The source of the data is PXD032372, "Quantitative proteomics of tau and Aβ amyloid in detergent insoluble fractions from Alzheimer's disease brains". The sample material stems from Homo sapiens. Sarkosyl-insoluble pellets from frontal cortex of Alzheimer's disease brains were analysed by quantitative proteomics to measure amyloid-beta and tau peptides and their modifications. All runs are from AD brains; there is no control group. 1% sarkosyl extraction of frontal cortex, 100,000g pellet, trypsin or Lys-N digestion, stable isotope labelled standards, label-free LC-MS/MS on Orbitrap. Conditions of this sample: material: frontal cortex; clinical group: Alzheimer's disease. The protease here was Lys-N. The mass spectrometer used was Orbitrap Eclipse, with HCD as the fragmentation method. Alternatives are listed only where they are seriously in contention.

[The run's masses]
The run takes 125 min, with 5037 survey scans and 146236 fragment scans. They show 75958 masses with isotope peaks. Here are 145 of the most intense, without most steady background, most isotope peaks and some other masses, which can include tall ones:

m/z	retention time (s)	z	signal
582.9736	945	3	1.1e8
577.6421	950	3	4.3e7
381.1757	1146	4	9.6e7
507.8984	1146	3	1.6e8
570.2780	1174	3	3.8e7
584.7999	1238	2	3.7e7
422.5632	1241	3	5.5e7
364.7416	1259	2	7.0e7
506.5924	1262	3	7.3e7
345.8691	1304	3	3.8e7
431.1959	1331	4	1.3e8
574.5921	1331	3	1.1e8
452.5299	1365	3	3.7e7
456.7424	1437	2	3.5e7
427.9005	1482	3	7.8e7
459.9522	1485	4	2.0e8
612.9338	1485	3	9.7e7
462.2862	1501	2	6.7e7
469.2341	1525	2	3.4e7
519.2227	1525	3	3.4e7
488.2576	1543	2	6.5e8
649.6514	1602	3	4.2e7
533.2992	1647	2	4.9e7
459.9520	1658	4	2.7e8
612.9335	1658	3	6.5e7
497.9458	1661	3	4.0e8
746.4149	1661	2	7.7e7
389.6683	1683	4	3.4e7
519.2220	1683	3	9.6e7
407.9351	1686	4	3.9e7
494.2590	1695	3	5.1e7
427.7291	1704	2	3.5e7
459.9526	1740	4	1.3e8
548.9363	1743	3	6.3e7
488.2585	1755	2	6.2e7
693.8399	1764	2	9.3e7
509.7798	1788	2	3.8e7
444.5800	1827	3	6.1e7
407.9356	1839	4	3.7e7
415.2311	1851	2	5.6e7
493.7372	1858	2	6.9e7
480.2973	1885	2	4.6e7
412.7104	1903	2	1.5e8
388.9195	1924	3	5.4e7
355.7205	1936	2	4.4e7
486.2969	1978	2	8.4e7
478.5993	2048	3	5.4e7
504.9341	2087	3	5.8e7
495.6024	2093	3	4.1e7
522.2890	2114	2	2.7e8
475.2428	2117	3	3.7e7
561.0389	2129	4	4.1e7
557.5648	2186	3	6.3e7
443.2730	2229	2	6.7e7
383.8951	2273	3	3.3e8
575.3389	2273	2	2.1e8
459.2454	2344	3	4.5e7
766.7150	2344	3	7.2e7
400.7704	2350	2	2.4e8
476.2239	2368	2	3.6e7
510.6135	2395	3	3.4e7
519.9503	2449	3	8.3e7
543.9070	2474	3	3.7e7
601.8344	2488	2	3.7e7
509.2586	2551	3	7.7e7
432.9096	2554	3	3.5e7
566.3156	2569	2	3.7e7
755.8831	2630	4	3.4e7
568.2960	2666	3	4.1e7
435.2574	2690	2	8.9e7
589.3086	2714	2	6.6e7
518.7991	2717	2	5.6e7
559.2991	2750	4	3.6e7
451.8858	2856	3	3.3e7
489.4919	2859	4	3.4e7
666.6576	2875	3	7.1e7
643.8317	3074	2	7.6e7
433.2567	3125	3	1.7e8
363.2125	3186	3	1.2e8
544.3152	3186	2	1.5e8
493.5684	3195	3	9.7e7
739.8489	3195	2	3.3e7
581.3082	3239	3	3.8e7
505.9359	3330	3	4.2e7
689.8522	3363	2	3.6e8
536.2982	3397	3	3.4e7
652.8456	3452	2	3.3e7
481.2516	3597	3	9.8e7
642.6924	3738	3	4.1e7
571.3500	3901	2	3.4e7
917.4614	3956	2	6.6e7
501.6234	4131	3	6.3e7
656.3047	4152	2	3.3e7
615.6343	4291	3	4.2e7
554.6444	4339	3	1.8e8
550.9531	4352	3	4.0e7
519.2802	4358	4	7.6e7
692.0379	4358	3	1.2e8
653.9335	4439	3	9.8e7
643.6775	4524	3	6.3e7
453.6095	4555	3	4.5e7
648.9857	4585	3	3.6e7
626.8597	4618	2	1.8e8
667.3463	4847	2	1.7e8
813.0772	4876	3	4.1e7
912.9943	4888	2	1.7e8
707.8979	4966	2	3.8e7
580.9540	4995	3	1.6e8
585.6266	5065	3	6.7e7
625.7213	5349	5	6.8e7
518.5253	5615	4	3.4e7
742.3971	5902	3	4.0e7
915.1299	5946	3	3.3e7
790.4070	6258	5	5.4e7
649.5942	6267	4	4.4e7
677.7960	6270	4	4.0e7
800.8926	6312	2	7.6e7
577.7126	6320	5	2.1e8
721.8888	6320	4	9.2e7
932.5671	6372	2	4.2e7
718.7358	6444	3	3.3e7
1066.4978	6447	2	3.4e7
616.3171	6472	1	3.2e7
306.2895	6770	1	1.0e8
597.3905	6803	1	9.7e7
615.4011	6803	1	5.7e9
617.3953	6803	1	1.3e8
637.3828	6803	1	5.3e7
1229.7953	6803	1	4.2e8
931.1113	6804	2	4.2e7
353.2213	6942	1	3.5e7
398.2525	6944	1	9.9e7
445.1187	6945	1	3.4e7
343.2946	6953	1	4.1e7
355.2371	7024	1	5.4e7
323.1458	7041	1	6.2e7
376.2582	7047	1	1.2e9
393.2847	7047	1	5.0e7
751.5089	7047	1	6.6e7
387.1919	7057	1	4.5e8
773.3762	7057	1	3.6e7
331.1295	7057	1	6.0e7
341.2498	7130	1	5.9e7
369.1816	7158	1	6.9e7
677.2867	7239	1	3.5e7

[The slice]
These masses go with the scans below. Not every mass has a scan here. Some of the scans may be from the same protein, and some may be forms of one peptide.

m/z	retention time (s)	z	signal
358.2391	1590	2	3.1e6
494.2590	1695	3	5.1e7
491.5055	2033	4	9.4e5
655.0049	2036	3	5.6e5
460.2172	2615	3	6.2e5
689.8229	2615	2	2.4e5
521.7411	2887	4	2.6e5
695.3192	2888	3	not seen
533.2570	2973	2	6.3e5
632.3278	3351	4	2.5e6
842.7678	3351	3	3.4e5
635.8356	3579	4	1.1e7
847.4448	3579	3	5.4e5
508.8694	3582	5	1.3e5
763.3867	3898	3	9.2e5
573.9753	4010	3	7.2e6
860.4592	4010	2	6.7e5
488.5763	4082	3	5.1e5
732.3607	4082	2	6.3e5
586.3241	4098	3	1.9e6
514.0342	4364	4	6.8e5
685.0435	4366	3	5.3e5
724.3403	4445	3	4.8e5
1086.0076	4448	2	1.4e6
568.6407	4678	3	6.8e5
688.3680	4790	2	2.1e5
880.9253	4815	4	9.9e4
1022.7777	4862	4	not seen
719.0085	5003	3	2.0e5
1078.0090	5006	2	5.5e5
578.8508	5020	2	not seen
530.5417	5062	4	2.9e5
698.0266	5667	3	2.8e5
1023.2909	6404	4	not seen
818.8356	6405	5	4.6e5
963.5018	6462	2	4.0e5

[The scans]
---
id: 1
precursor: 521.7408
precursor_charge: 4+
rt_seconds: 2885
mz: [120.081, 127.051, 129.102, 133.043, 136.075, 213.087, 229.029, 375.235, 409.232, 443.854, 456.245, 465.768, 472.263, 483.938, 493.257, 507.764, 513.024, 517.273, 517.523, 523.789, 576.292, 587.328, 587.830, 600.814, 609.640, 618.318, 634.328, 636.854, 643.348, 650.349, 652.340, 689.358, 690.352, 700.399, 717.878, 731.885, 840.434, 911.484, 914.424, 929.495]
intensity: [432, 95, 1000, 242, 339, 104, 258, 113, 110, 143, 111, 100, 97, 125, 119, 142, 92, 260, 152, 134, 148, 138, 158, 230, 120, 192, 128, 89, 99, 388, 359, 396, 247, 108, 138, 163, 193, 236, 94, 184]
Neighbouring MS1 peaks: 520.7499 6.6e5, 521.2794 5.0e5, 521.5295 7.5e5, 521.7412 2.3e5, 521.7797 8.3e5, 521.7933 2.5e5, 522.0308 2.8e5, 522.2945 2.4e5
ID: KRFVFHQEQVYC[Carbamidomethyl]PDC[Carbamidomethyl]A, probability 0.90
Labelled peaks: 120.081 is immonium F, 133.043 is immonium C(cam), 136.075 is immonium Y, 472.263 is b7^2+, 600.814 is b9^2+, 650.349 is b10^2+, 731.885 is b11^2+

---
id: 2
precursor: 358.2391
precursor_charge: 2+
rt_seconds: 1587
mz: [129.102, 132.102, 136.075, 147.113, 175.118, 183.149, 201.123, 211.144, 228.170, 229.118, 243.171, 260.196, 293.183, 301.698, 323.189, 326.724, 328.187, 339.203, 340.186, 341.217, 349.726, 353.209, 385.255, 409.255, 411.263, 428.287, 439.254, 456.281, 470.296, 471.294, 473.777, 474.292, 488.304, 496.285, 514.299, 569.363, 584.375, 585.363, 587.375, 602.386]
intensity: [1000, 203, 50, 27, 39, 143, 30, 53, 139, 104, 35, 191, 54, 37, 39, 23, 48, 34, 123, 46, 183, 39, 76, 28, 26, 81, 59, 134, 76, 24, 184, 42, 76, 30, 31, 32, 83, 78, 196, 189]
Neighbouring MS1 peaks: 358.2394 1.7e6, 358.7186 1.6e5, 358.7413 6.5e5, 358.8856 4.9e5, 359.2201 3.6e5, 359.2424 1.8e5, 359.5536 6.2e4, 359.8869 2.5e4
ID: KVTVGVI, probability 0.35; or KVISGVL, probability 0.25; or KVSIVGL, probability 0.10; or something else, probability 0.30
Labelled peaks under the best match: 132.102 is y1, 211.144 is b2-NH3, 228.170 is b2, 349.726 is p-NH3^2+, 411.263 is b4-NH3, 428.287 is b4, 470.296 is y5-H2O, 488.304 is y5, 569.363 is y6-H2O, 584.375 is b6, 587.375 is y6

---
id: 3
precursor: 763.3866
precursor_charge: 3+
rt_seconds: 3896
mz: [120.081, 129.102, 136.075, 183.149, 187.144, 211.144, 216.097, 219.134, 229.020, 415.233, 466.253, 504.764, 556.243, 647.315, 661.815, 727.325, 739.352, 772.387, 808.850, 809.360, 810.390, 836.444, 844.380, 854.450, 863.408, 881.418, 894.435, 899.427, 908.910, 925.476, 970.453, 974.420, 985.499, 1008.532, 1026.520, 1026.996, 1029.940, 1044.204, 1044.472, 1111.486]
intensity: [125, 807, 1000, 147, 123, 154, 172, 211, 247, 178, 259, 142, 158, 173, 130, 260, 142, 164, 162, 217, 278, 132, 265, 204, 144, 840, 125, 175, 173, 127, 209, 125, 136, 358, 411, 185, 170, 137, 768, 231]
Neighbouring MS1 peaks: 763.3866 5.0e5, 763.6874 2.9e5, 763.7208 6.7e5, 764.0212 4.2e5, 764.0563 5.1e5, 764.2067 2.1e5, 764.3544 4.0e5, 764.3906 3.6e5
ID: KTFTC[Carbamidomethyl]TAAYPESKTPLTATLS, probability 0.90
Labelled peaks: 120.081 is immonium F, 136.075 is immonium Y, 183.149 is int(PL-CO), 211.144 is int(PL), 219.134 is y2, 739.352 is b6, 810.390 is b7, 863.408 is b8-H2O, 881.418 is b8, 1026.520 is b19-H2O^2+, 1026.996 is b19-NH3^2+, 1044.472 is b9

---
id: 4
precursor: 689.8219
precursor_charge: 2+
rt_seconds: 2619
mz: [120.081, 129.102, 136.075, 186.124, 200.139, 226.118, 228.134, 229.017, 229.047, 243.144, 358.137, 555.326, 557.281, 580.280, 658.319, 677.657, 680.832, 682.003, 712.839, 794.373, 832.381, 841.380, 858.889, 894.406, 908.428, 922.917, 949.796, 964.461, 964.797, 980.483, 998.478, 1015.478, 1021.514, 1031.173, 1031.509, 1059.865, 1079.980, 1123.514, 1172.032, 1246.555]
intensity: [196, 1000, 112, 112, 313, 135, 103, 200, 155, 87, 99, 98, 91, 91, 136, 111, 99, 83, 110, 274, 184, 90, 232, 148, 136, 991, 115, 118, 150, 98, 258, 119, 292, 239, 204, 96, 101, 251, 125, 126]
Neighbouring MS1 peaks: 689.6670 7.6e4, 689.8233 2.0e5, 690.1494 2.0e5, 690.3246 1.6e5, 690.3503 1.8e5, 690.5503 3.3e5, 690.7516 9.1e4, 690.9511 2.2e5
ID: KGPSGYGFNLHSD, probability 0.90
Labelled peaks: 120.081 is immonium F, 136.075 is immonium Y, 186.124 is b2, 358.137 is y3, 908.428 is b9, 1021.514 is b10

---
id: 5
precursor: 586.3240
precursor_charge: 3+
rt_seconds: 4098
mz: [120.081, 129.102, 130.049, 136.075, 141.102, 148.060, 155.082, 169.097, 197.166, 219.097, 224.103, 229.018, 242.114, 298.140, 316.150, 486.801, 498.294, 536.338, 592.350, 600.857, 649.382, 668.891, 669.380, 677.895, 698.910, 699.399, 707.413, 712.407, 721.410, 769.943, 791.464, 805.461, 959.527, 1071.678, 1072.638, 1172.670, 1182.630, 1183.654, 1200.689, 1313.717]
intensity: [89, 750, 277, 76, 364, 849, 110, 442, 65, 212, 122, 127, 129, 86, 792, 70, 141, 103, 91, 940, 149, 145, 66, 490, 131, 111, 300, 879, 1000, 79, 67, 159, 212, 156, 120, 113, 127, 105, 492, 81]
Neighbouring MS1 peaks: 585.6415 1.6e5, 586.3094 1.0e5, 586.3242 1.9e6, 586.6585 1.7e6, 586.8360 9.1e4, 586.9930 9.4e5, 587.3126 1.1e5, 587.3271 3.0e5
ID: KLGQYIRLVEPGSPAE, probability 0.99
Labelled peaks: 130.049 is y1-H2O, 136.075 is immonium Y, 141.102 is b3-H2O^2+, 148.060 is y1, 155.082 is int(PG), 169.097 is int(PA), 219.097 is y2, 224.103 is int(PGS-H2O), 242.114 is int(PGS), 298.140 is y3-H2O, 316.150 is y3, 486.801 is b8^2+, 536.338 is b9^2+, 592.350 is b10-NH3^2+, 600.857 is b10^2+, 649.382 is b11^2+, 668.891 is b12-H2O^2+, 669.380 is b12-NH3^2+, 677.895 is b12^2+, 712.407 is b13-H2O^2+, 721.410 is b13^2+, 769.943 is b14^2+, 805.461 is b15^2+, 1071.678 is b9

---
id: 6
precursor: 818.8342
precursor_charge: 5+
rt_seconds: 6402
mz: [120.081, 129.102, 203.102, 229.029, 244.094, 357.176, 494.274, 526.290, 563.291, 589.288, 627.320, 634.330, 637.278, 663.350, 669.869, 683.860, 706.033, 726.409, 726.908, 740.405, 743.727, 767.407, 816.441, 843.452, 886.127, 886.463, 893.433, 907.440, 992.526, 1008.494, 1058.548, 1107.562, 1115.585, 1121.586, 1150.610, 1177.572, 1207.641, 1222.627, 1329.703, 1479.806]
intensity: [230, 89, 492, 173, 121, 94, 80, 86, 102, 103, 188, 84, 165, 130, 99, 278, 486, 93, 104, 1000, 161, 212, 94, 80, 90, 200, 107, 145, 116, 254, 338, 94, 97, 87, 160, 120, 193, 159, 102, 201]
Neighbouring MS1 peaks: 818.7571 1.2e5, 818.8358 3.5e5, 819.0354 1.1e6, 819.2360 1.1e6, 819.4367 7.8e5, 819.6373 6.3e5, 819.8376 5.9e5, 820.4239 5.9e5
ID: KSGNTFRPEVHLLPPPSEELALNELVTLTC[Carbamidomethyl]LARGFSP, probability 0.90
Labelled peaks: 120.081 is immonium F, 203.102 is y2, 244.094 is int(NE), 357.176 is int(LNE), 526.290 is b14^3+, 563.291 is y5, 627.320 is b11^2+, 634.330 is y6, 637.278 is int(PPPSEE), 683.860 is b12^2+, 706.033 is b19^3+, 740.405 is b13^2+, 743.727 is b20^3+, 767.407 is b21^3+, 886.127 is b24^3+, 886.463 is b24^3+ M+1, 907.440 is y8, 1008.494 is y9, 1058.548 is b19^2+, 1121.586 is y10, 1150.610 is b21^2+, 1222.627 is y11, 1479.806 is b13

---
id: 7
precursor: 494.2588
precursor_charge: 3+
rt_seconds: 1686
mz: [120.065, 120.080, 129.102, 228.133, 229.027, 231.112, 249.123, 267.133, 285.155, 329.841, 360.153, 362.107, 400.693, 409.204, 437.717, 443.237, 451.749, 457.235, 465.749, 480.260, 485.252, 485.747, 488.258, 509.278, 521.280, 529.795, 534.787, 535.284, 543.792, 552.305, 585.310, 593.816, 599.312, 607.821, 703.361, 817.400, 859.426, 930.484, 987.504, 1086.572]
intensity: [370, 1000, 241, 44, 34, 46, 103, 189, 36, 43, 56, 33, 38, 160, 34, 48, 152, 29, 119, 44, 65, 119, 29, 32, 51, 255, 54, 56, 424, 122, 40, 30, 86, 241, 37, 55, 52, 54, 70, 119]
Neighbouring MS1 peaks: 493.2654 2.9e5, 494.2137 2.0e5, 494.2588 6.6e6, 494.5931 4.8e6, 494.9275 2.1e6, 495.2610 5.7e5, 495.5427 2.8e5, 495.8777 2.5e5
ID: KADTISKNDLQTF, probability 0.60; or something else, probability 0.40
Labelled peaks: 120.080 is immonium F, 249.123 is y2-H2O, 267.133 is y2, 488.258 is p-H2O^3+, 534.787 is b10-H2O^2+, 535.284 is b10-NH3^2+, 543.792 is b10^2+, 599.312 is b6-NH3, 607.821 is b11^2+, 1086.572 is b10

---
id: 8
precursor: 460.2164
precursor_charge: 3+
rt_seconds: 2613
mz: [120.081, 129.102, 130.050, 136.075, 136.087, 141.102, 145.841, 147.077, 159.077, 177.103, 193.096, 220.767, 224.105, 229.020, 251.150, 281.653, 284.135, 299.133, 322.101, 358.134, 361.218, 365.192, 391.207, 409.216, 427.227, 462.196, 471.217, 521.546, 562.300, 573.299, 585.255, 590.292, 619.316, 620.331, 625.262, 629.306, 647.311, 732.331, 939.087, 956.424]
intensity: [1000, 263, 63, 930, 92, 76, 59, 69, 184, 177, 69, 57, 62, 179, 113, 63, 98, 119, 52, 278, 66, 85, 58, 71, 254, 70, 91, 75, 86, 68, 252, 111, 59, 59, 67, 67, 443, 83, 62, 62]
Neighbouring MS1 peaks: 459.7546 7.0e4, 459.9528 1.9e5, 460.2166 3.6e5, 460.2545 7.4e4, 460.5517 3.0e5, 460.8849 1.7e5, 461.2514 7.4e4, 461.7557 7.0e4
ID: KGPSGYGFNLHSD, probability 0.99
Labelled peaks: 120.081 is immonium F, 136.075 is immonium Y, 251.150 is int(LH), 299.133 is int(GPSG), 358.134 is y3, 365.192 is int(NLH), 409.216 is b5-H2O, 427.227 is b5, 462.196 is int(PSGYG), 471.217 is y4, 585.255 is y5, 590.292 is b6, 619.316 is a7, 629.306 is b7-H2O, 647.311 is b7, 732.331 is y6

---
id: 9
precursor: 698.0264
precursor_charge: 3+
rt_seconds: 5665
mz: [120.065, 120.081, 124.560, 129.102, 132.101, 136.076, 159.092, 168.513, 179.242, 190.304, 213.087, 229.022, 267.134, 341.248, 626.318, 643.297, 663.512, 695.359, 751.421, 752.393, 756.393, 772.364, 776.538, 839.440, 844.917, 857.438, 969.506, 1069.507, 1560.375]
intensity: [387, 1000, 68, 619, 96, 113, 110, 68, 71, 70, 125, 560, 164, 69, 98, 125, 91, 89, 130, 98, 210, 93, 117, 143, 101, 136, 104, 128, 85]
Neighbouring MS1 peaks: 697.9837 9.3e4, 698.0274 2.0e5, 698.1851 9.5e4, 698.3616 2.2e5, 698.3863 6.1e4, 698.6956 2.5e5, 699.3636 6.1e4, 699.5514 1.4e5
ID: KTYSYLTPDLWKETVFT, probability 0.90
Labelled peaks: 120.065 is y1, 120.081 is immonium F, 136.076 is immonium Y, 159.092 is immonium W, 213.087 is int(PD), 267.134 is y2, 643.297 is b5, 756.393 is b6, 839.440 is b7-H2O, 857.438 is b7, 1069.507 is b9

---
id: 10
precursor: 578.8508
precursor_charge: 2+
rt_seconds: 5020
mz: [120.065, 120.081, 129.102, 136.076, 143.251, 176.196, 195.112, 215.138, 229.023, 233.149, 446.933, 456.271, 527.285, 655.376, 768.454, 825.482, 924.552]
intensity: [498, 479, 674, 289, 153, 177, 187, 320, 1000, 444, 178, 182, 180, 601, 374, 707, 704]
ID: KEAINVIGVTL, probability 0.90
Labelled peaks: 215.138 is y2-H2O, 233.149 is y2, 655.376 is b6, 768.454 is b7, 825.482 is b8, 924.552 is b9

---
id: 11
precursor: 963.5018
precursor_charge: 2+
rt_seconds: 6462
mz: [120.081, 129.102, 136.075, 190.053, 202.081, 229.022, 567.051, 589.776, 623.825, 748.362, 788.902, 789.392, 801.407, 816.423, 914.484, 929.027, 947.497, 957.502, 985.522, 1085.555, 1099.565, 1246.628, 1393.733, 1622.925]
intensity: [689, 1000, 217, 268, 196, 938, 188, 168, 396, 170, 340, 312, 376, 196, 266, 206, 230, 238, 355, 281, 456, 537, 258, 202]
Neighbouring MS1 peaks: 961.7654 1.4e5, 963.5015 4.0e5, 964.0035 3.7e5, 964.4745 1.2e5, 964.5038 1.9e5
ID: KAGATSEGVLANFFNSLLS, probability 0.90
Labelled peaks: 120.081 is immonium F, 202.081 is int(NS), 623.825 is b13^2+, 788.902 is b16-H2O^2+, 789.392 is b16-NH3^2+, 801.407 is b9, 914.484 is b10, 985.522 is b11, 1099.565 is b12, 1246.628 is b13, 1393.733 is b14

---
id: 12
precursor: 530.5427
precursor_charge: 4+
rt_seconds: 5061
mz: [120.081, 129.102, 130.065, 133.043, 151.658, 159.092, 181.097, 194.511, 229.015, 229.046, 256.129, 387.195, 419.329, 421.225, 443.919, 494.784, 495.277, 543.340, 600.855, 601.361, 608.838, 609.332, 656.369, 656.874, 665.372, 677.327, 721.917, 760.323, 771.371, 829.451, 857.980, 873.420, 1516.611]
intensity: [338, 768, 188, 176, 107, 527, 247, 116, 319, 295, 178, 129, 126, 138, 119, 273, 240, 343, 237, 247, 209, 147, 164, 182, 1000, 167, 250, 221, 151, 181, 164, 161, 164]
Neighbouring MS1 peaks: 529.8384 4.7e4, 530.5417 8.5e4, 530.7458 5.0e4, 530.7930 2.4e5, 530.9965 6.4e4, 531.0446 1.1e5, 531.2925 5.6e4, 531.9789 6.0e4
ID: KEFGNTLEDKARELISRI, probability 0.90
Labelled peaks: 120.081 is immonium F, 387.195 is b7-NH3^2+, 443.919 is y11^3+, 543.340 is y9^2+, 600.855 is y10^2+, 601.361 is y10^2+ M+1, 656.369 is y11-H2O^2+, 656.874 is y11-NH3^2+, 665.372 is y11^2+, 677.327 is b6, 721.917 is y12^2+, 829.451 is y14^2+, 857.980 is y15^2+

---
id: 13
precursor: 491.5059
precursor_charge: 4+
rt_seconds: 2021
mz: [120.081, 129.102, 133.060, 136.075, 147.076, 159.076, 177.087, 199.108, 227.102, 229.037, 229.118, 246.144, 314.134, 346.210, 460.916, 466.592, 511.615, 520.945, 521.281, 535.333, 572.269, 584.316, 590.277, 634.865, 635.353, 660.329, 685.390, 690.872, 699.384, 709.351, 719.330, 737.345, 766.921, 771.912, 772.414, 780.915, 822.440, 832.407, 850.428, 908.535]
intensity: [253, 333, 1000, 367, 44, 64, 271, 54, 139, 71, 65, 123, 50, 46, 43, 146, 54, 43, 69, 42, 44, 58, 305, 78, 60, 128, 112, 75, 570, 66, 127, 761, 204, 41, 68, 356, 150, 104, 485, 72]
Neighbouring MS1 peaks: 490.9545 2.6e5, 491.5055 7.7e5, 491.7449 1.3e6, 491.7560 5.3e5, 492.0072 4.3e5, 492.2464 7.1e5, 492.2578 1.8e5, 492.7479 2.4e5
ID: KGHVLLHRTPEEYPESA, probability 0.90
Labelled peaks: 136.075 is immonium Y, 159.076 is y2-H2O, 177.087 is y2, 314.134 is int(PES), 466.592 is b12^3+, 520.945 is b13^3+, 521.281 is b13^3+ M+1, 535.333 is b5, 634.865 is b11^2+, 690.872 is b12-NH3^2+, 699.384 is b12^2+, 771.912 is b13-H2O^2+, 772.414 is b13-H2O^2+ M+1, 780.915 is b13^2+

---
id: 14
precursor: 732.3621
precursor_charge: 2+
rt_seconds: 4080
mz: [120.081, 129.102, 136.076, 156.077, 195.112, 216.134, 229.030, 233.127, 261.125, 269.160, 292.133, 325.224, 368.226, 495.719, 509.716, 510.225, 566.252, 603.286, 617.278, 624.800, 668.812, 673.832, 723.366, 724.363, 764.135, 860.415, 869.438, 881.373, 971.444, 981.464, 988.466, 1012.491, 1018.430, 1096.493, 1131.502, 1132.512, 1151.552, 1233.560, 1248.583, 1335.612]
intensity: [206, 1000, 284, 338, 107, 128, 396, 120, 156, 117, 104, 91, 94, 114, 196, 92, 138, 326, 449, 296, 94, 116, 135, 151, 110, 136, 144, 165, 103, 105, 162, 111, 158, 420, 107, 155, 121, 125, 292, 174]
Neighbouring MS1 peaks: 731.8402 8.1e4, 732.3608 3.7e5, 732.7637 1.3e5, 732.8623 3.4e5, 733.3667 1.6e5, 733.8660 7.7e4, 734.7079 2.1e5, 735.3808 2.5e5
ID: KSPYQEFTDHLV, probability 0.99
Labelled peaks: 120.081 is immonium F, 136.076 is immonium Y, 216.134 is b2, 233.127 is int(PY-CO), 261.125 is int(PY), 368.226 is y3, 617.278 is b10^2+, 624.800 is y10^2+, 673.832 is b11^2+, 723.366 is p-H2O^2+, 860.415 is y7, 971.444 is y8-NH3, 981.464 is b8, 988.466 is y8, 1096.493 is b9, 1151.552 is y9, 1233.560 is b10, 1248.583 is y10, 1335.612 is y11

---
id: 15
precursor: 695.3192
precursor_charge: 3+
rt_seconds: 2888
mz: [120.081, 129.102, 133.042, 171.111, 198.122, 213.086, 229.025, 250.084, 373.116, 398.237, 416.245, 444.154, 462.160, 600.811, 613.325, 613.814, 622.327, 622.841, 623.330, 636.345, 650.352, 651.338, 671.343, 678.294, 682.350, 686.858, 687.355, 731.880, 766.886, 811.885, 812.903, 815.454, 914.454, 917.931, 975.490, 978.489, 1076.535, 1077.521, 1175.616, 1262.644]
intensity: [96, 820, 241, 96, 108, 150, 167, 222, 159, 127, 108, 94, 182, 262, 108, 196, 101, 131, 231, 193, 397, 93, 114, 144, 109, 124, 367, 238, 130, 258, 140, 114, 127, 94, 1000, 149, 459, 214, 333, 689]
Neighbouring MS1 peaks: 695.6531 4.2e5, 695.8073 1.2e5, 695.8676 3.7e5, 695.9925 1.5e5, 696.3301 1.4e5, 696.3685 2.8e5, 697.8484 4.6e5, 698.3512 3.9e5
The same neutral mass as scan 1, in a different charge state and at about the same time. Shared peaks include scan 1's b9^2+, b10^2+ and b11^2+.
ID: KRFVFHQEQVYC[Carbamidomethyl]PDC[Carbamidomethyl]A, probability 0.90
Labelled peaks: 120.081 is immonium F, 133.042 is immonium C(cam), 250.084 is y2, 373.116 is int(C[Carbamidomethyl]PD), 444.154 is y4-H2O, 462.160 is y4, 600.811 is b9^2+, 650.352 is b10^2+, 731.880 is b11^2+, 811.885 is b12^2+, 815.454 is b6, 917.931 is b14^2+

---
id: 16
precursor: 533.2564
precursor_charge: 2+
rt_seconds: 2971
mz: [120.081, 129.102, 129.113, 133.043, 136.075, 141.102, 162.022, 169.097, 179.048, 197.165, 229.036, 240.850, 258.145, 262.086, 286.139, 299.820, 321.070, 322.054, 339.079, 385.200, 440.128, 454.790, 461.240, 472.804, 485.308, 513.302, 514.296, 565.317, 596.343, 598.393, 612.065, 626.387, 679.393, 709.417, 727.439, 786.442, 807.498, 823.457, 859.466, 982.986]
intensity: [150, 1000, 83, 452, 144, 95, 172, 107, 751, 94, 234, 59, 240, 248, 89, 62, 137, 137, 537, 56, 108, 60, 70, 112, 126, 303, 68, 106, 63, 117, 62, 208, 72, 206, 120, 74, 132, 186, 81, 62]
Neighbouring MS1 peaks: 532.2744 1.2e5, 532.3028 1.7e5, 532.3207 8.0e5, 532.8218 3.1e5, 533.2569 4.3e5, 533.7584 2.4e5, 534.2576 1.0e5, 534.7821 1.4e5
ID: KVDGLLTC[Carbamidomethyl]C[Carbamidomethyl], probability 0.99
Labelled peaks: 133.043 is immonium C(cam), 179.048 is y1, 286.139 is int(DGL), 321.070 is y2-H2O, 339.079 is y2, 440.128 is y3, 485.308 is a5, 513.302 is b5, 598.393 is a6, 626.387 is b6, 709.417 is b7-H2O, 727.439 is b7

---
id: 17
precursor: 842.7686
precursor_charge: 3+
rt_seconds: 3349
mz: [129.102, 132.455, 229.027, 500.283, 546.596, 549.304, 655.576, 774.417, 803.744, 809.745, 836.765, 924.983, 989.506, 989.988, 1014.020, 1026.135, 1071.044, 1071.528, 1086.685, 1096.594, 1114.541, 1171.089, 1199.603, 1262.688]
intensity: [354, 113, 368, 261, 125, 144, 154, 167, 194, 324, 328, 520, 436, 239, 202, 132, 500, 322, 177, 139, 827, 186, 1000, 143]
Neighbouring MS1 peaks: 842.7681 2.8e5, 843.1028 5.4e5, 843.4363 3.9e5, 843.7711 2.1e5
ID: KGLSYETAENPRPVGQLADRPEV, probability 0.90
Labelled peaks: 500.283 is y4, 549.304 is b5, 774.417 is y14^2+, 836.765 is p-H2O^3+, 924.983 is y17^2+, 989.506 is y18^2+, 1014.020 is b19^2+, 1071.044 is y19^2+, 1114.541 is y20^2+, 1171.089 is y21^2+, 1199.603 is y22^2+

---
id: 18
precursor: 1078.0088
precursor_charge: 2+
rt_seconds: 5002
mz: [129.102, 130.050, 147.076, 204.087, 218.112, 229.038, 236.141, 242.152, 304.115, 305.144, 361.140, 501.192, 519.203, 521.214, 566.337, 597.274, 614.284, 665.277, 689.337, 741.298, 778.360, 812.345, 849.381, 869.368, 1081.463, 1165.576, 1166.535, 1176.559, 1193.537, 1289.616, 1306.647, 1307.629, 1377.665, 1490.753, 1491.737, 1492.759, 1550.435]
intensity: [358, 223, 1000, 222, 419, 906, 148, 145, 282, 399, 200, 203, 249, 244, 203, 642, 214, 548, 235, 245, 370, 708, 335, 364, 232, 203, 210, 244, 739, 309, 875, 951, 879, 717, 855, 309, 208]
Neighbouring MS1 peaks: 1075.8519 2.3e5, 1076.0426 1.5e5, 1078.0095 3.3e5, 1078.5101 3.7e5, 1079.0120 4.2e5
ID: KSFC[Carbamidomethyl]SMAGPNLIAIGSSESAQ, probability 0.99
Labelled peaks: 130.050 is y1-NH3, 147.076 is y1, 218.112 is y2, 242.152 is int(AIG), 304.115 is int(SSE), 305.144 is y3, 521.214 is y5, 597.274 is b11^2+, 665.277 is y7, 689.337 is b13^2+, 741.298 is b6, 778.360 is y8, 812.345 is b7, 849.381 is y9, 869.368 is b8, 1193.537 is b11, 1289.616 is b12-NH3, 1306.647 is b12, 1377.665 is b13, 1490.753 is b14

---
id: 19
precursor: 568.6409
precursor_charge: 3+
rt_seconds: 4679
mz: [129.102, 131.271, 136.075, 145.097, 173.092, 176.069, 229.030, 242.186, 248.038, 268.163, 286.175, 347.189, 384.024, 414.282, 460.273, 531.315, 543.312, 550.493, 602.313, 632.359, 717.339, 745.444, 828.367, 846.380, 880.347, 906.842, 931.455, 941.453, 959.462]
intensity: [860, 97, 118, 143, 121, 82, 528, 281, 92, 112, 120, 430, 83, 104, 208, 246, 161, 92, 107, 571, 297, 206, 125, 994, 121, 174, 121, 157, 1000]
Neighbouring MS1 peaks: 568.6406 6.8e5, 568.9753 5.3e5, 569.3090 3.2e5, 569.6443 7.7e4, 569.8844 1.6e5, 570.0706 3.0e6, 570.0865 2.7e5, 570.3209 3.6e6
ID: KGSISEDELITAIKEA, probability 0.99
Labelled peaks: 145.097 is int(TA-CO), 173.092 is int(TA), 242.186 is int(IK), 268.163 is int(ITA-H2O), 286.175 is int(ITA), 347.189 is y3, 460.273 is y4, 531.315 is y5, 602.313 is b6, 632.359 is y6, 717.339 is b7, 745.444 is y7, 828.367 is b8-H2O, 846.380 is b8, 941.453 is b9-H2O, 959.462 is b9

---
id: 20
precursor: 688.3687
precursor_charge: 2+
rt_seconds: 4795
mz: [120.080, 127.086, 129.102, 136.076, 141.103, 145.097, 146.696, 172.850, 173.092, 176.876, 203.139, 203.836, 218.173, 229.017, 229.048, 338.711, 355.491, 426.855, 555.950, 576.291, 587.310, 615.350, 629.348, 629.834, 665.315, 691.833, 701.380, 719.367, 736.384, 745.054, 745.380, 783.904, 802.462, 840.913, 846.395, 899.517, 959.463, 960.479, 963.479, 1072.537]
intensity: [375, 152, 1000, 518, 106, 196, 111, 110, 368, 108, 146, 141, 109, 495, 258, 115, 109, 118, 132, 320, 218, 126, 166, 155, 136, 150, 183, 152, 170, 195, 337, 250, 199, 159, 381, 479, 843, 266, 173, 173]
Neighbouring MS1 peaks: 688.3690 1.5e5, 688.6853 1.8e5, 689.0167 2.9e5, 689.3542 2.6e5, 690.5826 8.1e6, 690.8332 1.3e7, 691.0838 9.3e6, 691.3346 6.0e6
Against scan 19, the neutral mass is about 328.18 Da lighter. Shared peaks include scan 19's b8 and b9. Shifted by that mass: that scan's y5 to 203.139 (y2 here).
ID: KGSISEDELITAI, probability 0.90
Labelled peaks: 203.139 is y2, 587.310 is b11^2+, 846.395 is b8, 959.463 is b9, 1072.537 is b10

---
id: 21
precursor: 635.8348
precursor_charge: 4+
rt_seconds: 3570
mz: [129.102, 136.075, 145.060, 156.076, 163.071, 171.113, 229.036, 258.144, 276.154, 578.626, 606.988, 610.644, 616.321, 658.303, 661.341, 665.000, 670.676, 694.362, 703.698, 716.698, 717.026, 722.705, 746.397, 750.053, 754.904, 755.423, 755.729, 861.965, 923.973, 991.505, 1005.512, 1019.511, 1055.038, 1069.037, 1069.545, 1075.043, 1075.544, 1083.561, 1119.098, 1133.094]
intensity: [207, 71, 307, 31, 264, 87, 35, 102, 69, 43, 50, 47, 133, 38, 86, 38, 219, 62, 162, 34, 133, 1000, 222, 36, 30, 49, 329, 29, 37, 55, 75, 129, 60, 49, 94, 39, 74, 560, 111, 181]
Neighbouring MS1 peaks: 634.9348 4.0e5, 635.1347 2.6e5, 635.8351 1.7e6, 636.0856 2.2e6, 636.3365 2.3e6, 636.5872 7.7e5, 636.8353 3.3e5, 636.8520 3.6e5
ID: KGEEVDVARAERQHQLYVGVLGS, probability 0.90
Labelled peaks: 136.075 is immonium Y, 145.060 is y2-H2O, 163.071 is y2, 171.113 is int(VA), 258.144 is y3-H2O, 276.154 is y3, 578.626 is b15^3+, 616.321 is b16^3+, 658.303 is b6, 670.676 is b17^3+, 703.698 is b18^3+, 722.705 is b19^3+, 755.729 is b20^3+, 923.973 is b16^2+, 1005.512 is b17^2+, 1055.038 is b18^2+, 1075.043 is b19-NH3^2+, 1075.544 is b19-NH3^2+ M+1, 1083.561 is b19^2+, 1133.094 is b20^2+

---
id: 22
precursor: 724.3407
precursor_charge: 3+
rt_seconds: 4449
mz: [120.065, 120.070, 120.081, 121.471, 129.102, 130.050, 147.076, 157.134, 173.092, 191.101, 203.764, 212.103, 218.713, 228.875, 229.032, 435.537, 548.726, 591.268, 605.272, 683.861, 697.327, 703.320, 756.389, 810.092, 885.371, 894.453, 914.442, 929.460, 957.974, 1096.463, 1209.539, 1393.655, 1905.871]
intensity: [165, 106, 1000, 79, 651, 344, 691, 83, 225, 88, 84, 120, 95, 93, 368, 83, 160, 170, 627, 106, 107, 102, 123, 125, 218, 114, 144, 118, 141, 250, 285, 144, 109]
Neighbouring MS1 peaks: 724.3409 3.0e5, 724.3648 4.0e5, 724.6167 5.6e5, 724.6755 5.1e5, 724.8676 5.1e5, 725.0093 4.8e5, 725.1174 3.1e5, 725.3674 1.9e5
Compared with scan 18, this peptide measures about 16.00 Da heavier. Recurring here: scan 18's y1. Moved by the same mass, divided by the ion's charge: scan 18's b8 to 885.371, b11 to 1209.539, b11^2+ to 605.272, b13 to 1393.655, b13^2+ to 697.327.
ID: KSFC[Carbamidomethyl]SM[Oxidation]AGPNLIAIGSSESAQ, probability 0.90
Labelled peaks: 120.081 is immonium F, 130.050 is y1-NH3, 147.076 is y1, 212.103 is int(PN), 548.726 is b10^2+, 605.272 is b11^2+, 697.327 is b13^2+, 885.371 is b8, 1096.463 is b10, 1209.539 is b11, 1393.655 is b13

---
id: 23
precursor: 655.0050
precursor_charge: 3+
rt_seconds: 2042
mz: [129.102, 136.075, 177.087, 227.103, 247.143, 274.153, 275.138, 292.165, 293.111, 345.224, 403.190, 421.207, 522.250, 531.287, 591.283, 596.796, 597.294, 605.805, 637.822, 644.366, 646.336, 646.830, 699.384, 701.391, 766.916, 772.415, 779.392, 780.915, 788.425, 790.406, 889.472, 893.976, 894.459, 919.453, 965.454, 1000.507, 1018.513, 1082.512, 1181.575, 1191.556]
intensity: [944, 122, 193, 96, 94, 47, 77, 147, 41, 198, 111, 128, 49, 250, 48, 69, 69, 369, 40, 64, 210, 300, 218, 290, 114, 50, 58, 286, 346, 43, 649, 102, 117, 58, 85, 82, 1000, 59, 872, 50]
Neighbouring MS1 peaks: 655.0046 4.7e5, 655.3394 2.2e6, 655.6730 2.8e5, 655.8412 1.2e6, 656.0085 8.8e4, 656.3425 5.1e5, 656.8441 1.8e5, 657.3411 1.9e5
Same neutral mass as scan 13, at another charge and at about the same time. The peaks in common include scan 13's b12^2+, b13^2+ and y2.
ID: KGHVLLHRTPEEYPESA, probability 0.60; or something else, probability 0.40
Labelled peaks: 136.075 is immonium Y, 177.087 is y2, 699.384 is b12^2+, 772.415 is b13-NH3^2+, 780.915 is b13^2+, 893.976 is b15^2+

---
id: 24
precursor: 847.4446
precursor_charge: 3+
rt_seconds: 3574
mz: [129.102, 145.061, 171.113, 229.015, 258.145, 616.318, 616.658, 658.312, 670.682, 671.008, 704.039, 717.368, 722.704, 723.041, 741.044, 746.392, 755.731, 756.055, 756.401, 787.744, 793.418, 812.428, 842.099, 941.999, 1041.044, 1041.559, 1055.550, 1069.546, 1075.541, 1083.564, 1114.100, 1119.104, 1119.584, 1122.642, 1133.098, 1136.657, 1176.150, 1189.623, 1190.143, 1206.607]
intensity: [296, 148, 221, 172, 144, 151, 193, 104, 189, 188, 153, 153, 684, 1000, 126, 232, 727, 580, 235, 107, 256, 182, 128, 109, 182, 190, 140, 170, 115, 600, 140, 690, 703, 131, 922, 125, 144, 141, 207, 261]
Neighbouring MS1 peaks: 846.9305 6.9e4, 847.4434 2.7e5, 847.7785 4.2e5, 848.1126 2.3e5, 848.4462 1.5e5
The same neutral mass as scan 21, at another charge and at about the same time. The peaks in common include that scan's b6, b19^2+ and b20^2+.
ID: KGEEVDVARAERQHQLYVGVLGS, probability 0.90
Labelled peaks: 145.061 is y2-H2O, 258.145 is y3-H2O, 658.312 is b6, 941.999 is y17^2+, 1055.550 is b10, 1083.564 is b19^2+, 1133.098 is b20^2+, 1189.623 is b21^2+, 1206.607 is y22^2+

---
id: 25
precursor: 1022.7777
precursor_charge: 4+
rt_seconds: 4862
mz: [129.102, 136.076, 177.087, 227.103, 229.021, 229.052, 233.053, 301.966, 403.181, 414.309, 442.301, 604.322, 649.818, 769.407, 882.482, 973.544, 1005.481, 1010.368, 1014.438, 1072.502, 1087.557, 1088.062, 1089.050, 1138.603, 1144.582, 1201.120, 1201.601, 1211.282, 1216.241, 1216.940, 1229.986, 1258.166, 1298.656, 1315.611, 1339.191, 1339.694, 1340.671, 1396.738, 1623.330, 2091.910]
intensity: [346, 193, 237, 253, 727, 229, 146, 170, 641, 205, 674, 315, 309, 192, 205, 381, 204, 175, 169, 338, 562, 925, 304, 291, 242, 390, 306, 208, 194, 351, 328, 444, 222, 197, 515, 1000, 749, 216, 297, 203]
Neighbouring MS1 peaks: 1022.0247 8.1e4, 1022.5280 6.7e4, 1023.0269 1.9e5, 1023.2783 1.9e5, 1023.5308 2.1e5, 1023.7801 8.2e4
ID: KLTVPDDIAANC[Carbamidomethyl]IYLNIPNKGHVLLHRTPEEYPESA, probability 0.90
Labelled peaks: 136.076 is immonium Y, 177.087 is y2, 403.181 is y4, 414.309 is a4, 442.301 is b4, 649.818 is b12^2+, 769.407 is b7, 882.482 is b8, 1087.557 is y19^2+, 1088.062 is y19^2+ M+1, 1138.603 is b11, 1201.120 is y21^2+, 1298.656 is b12, 1315.611 is y11, 1339.191 is y23^2+, 1339.694 is y23^2+ M+1

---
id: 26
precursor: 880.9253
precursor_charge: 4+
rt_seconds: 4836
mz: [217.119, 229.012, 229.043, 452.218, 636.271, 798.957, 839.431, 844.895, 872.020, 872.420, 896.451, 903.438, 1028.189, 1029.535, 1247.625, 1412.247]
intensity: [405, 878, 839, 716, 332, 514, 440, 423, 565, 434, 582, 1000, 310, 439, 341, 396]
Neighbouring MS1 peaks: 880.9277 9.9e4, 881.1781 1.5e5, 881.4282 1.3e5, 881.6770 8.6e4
ID: KASITWKGPEHNTLNNDGHYSISYSDLGEATL isolated at M+2, probability 0.55; or something else, probability 0.45
Labelled peaks: 839.431 is b15^2+, 896.451 is b16^2+

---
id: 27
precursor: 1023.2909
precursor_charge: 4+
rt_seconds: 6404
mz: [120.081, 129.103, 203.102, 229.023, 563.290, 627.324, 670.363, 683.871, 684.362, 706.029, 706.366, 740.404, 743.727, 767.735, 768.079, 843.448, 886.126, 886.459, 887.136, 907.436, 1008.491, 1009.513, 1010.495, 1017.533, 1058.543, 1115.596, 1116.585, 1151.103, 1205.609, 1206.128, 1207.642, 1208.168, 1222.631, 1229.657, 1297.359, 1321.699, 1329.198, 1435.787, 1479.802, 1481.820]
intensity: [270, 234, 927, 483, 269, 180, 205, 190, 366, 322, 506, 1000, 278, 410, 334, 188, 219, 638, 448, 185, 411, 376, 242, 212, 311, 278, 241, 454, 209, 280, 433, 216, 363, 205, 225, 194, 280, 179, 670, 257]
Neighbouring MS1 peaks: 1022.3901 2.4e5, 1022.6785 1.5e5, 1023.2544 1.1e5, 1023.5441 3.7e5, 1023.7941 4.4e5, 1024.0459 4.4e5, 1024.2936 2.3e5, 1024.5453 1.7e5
Same neutral mass as scan 6, at another charge and at about the same time. Shared peaks include scan 6's b19^3+, b20^3+, b24^3+, y2, y5, y8, y9 and y11.
ID: KSGNTFRPEVHLLPPPSEELALNELVTLTC[Carbamidomethyl]LARGFSP, probability 0.90
Labelled peaks: 120.081 is immonium F, 203.102 is y2, 563.290 is y5, 627.324 is b11^2+, 683.871 is b12^2+, 706.029 is b19^3+, 706.366 is b19^3+ M+1, 740.404 is b13^2+, 743.727 is b20^3+, 886.126 is b24^3+, 886.459 is b24^3+ M+1, 907.436 is y8, 1008.491 is y9, 1058.543 is b19^2+, 1116.585 is b10, 1205.609 is y11-NH3, 1222.631 is y11, 1321.699 is y12, 1479.802 is b13

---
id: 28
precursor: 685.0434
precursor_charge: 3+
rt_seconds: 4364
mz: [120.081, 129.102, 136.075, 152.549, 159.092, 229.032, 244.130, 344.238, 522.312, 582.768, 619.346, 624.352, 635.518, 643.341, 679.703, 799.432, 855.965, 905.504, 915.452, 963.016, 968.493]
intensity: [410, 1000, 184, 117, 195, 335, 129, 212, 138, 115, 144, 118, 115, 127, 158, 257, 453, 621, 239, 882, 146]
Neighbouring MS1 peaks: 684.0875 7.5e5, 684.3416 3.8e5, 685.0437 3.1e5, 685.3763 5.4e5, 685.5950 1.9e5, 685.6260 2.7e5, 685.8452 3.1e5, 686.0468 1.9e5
ID: KDVLVRWLQGSQELPRE, probability 0.90
Labelled peaks: 159.092 is immonium W, 244.130 is b2, 643.341 is y5, 799.432 is y13^2+, 855.965 is y14^2+, 905.504 is y15^2+, 915.452 is y8, 963.016 is y16^2+

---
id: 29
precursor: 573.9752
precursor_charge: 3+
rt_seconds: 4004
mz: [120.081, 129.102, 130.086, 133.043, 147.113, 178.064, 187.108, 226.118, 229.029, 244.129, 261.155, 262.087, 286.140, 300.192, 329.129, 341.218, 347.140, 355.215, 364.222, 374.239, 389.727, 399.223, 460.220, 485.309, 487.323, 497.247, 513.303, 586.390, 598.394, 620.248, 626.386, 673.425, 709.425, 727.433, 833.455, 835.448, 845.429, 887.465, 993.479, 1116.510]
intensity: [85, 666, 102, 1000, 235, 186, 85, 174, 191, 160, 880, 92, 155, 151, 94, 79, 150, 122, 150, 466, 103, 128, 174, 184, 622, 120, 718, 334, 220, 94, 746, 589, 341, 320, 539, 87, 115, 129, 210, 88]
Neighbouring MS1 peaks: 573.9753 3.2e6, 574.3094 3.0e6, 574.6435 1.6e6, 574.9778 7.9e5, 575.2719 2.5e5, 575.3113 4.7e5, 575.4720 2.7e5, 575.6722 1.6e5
Compared with scan 16, this peptide measures about 654.41 Da heavier. Recurring here: that scan's b5, b6 and b7. Shifted by that mass: scan 16's y1 to 833.455 (y7 here), y2 to 993.479 (y8 here).
ID: KVDGLLTC[Carbamidomethyl]C[Carbamidomethyl]SVLINK, probability 0.99
Labelled peaks: 129.102 is y1-H2O, 130.086 is y1-NH3, 133.043 is immonium C(cam), 147.113 is y1, 187.108 is int(SV), 244.129 is y2-NH3, 261.155 is y2, 262.087 is int(TC[Carbamidomethyl]), 286.140 is int(DGL), 300.192 is int(SVL), 329.129 is int(C[Carbamidomethyl]SV-H2O), 341.218 is int(LIN), 347.140 is int(C[Carbamidomethyl]SV), 355.215 is b7-H2O^2+, 364.222 is b7^2+, 374.239 is y3, 399.223 is int(DGLL), 460.220 is int(C[Carbamidomethyl]SVL), 485.309 is a5, 487.323 is y4, 497.247 is y8^2+, 513.303 is b5, 586.390 is y5, 598.394 is a6, 626.386 is b6, 673.425 is y6, 709.425 is b7-H2O, 727.433 is b7, 833.455 is y7, 887.465 is b8, 993.479 is y8, 1116.510 is b10-H2O

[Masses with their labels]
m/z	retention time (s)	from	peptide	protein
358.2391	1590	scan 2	KVTVGVI (only a guess)	-
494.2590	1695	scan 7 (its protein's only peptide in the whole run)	KADTISKNDLQTF (uncertain)	SEPTIN14, if the peptide is right (rests on one peptide)
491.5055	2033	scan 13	KGHVLLHRTPEEYPESA	DDAH1
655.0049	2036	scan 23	KGHVLLHRTPEEYPESA (uncertain)	DDAH1, if the peptide is right
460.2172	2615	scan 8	KGPSGYGFNLHSD	NHERF1
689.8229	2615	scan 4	KGPSGYGFNLHSD	NHERF1
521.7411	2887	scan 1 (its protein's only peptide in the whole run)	KRFVFHQEQVYC[Carbamidomethyl]PDC[Carbamidomethyl]A	FHL1 (or a close relative) (rests on one peptide)
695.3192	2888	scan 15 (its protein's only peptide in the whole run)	KRFVFHQEQVYC[Carbamidomethyl]PDC[Carbamidomethyl]A	FHL1 (or a close relative) (rests on one peptide)
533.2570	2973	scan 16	KVDGLLTC[Carbamidomethyl]C[Carbamidomethyl]	DDAH1
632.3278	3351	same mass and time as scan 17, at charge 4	KGLSYETAENPRPVGQLADRPEV	RTN1
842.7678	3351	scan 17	KGLSYETAENPRPVGQLADRPEV	RTN1
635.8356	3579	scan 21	KGEEVDVARAERQHQLYVGVLGS	DDAH1
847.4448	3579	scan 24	KGEEVDVARAERQHQLYVGVLGS	DDAH1
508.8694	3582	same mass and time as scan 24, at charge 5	KGEEVDVARAERQHQLYVGVLGS	DDAH1
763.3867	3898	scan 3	KTFTC[Carbamidomethyl]TAAYPESKTPLTATLS	IGHA1
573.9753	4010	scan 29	KVDGLLTC[Carbamidomethyl]C[Carbamidomethyl]SVLINK	DDAH1
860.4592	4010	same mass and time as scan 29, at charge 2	KVDGLLTC[Carbamidomethyl]C[Carbamidomethyl]SVLINK	DDAH1
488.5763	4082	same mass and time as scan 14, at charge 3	KSPYQEFTDHLV	RPS2
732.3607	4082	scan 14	KSPYQEFTDHLV	RPS2
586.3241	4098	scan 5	KLGQYIRLVEPGSPAE	NHERF1
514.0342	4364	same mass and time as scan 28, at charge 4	KDVLVRWLQGSQELPRE	IGHA1 (or a close relative)
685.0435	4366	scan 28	KDVLVRWLQGSQELPRE	IGHA1 (or a close relative)
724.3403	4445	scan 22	KSFC[Carbamidomethyl]SM[Oxidation]AGPNLIAIGSSESAQ	DDAH1
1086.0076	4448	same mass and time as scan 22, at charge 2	KSFC[Carbamidomethyl]SM[Oxidation]AGPNLIAIGSSESAQ	DDAH1
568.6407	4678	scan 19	KGSISEDELITAIKEA	RTN1
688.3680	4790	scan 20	KGSISEDELITAI	RTN1
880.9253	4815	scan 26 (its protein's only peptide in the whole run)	KASITWKGPEHNTLNNDGHYSISYSDLGEATL isolated at M+2 (uncertain)	TRIO, if the peptide is right (rests on one peptide)
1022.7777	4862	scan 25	KLTVPDDIAANC[Carbamidomethyl]IYLNIPNKGHVLLHRTPEEYPESA	DDAH1
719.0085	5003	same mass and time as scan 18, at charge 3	KSFC[Carbamidomethyl]SMAGPNLIAIGSSESAQ	DDAH1
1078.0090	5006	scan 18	KSFC[Carbamidomethyl]SMAGPNLIAIGSSESAQ	DDAH1
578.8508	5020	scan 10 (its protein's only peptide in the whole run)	KEAINVIGVTL	RALGAPA2 (rests on one peptide)
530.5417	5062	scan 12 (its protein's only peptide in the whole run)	KEFGNTLEDKARELISRI	APOC1 (rests on one peptide)
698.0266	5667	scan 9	KTYSYLTPDLWKETVFT	RPS2
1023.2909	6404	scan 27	KSGNTFRPEVHLLPPPSEELALNELVTLTC[Carbamidomethyl]LARGFSP	IGHA1 (or a close relative)
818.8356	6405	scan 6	KSGNTFRPEVHLLPPPSEELALNELVTLTC[Carbamidomethyl]LARGFSP	IGHA1 (or a close relative)
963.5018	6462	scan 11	KAGATSEGVLANFFNSLLS	DYNC1LI1

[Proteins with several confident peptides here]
- Scans 3, 6, 27 and 28: 3 peptides of Immunoglobulin heavy constant alpha 1 (IGHA1, P01876). These scans cover residues 200-274 of its 398 residues. 2 of the peptides could also come from a close relative.
- Scans 4, 5 and 8: 2 peptides of Na(+)/H(+) exchange regulatory cofactor NHE-RF1 (NHERF1, O14745). These scans cover residues 34-49 and 159-171 of its 358 residues.
- Scans 9 and 14: 2 peptides of Small ribosomal subunit protein uS5 (RPS2, P15880). These scans cover residues 246-274 of its 293 residues.
- Scans 13, 16, 18, 21, 22, 24, 25 and 29: 6 peptides of N(G),N(G)-dimethylarginine dimethylaminohydrolase 1 (DDAH1, O94760). These scans cover residues 34-56, 175-195, 211-246 and 267-281 of its 285 residues. Scan 23 may belong here too.
- Scans 17, 19 and 20: 3 peptides of Reticulon-1 (RTN1, Q16799). These scans cover residues 348-386 of its 776 residues.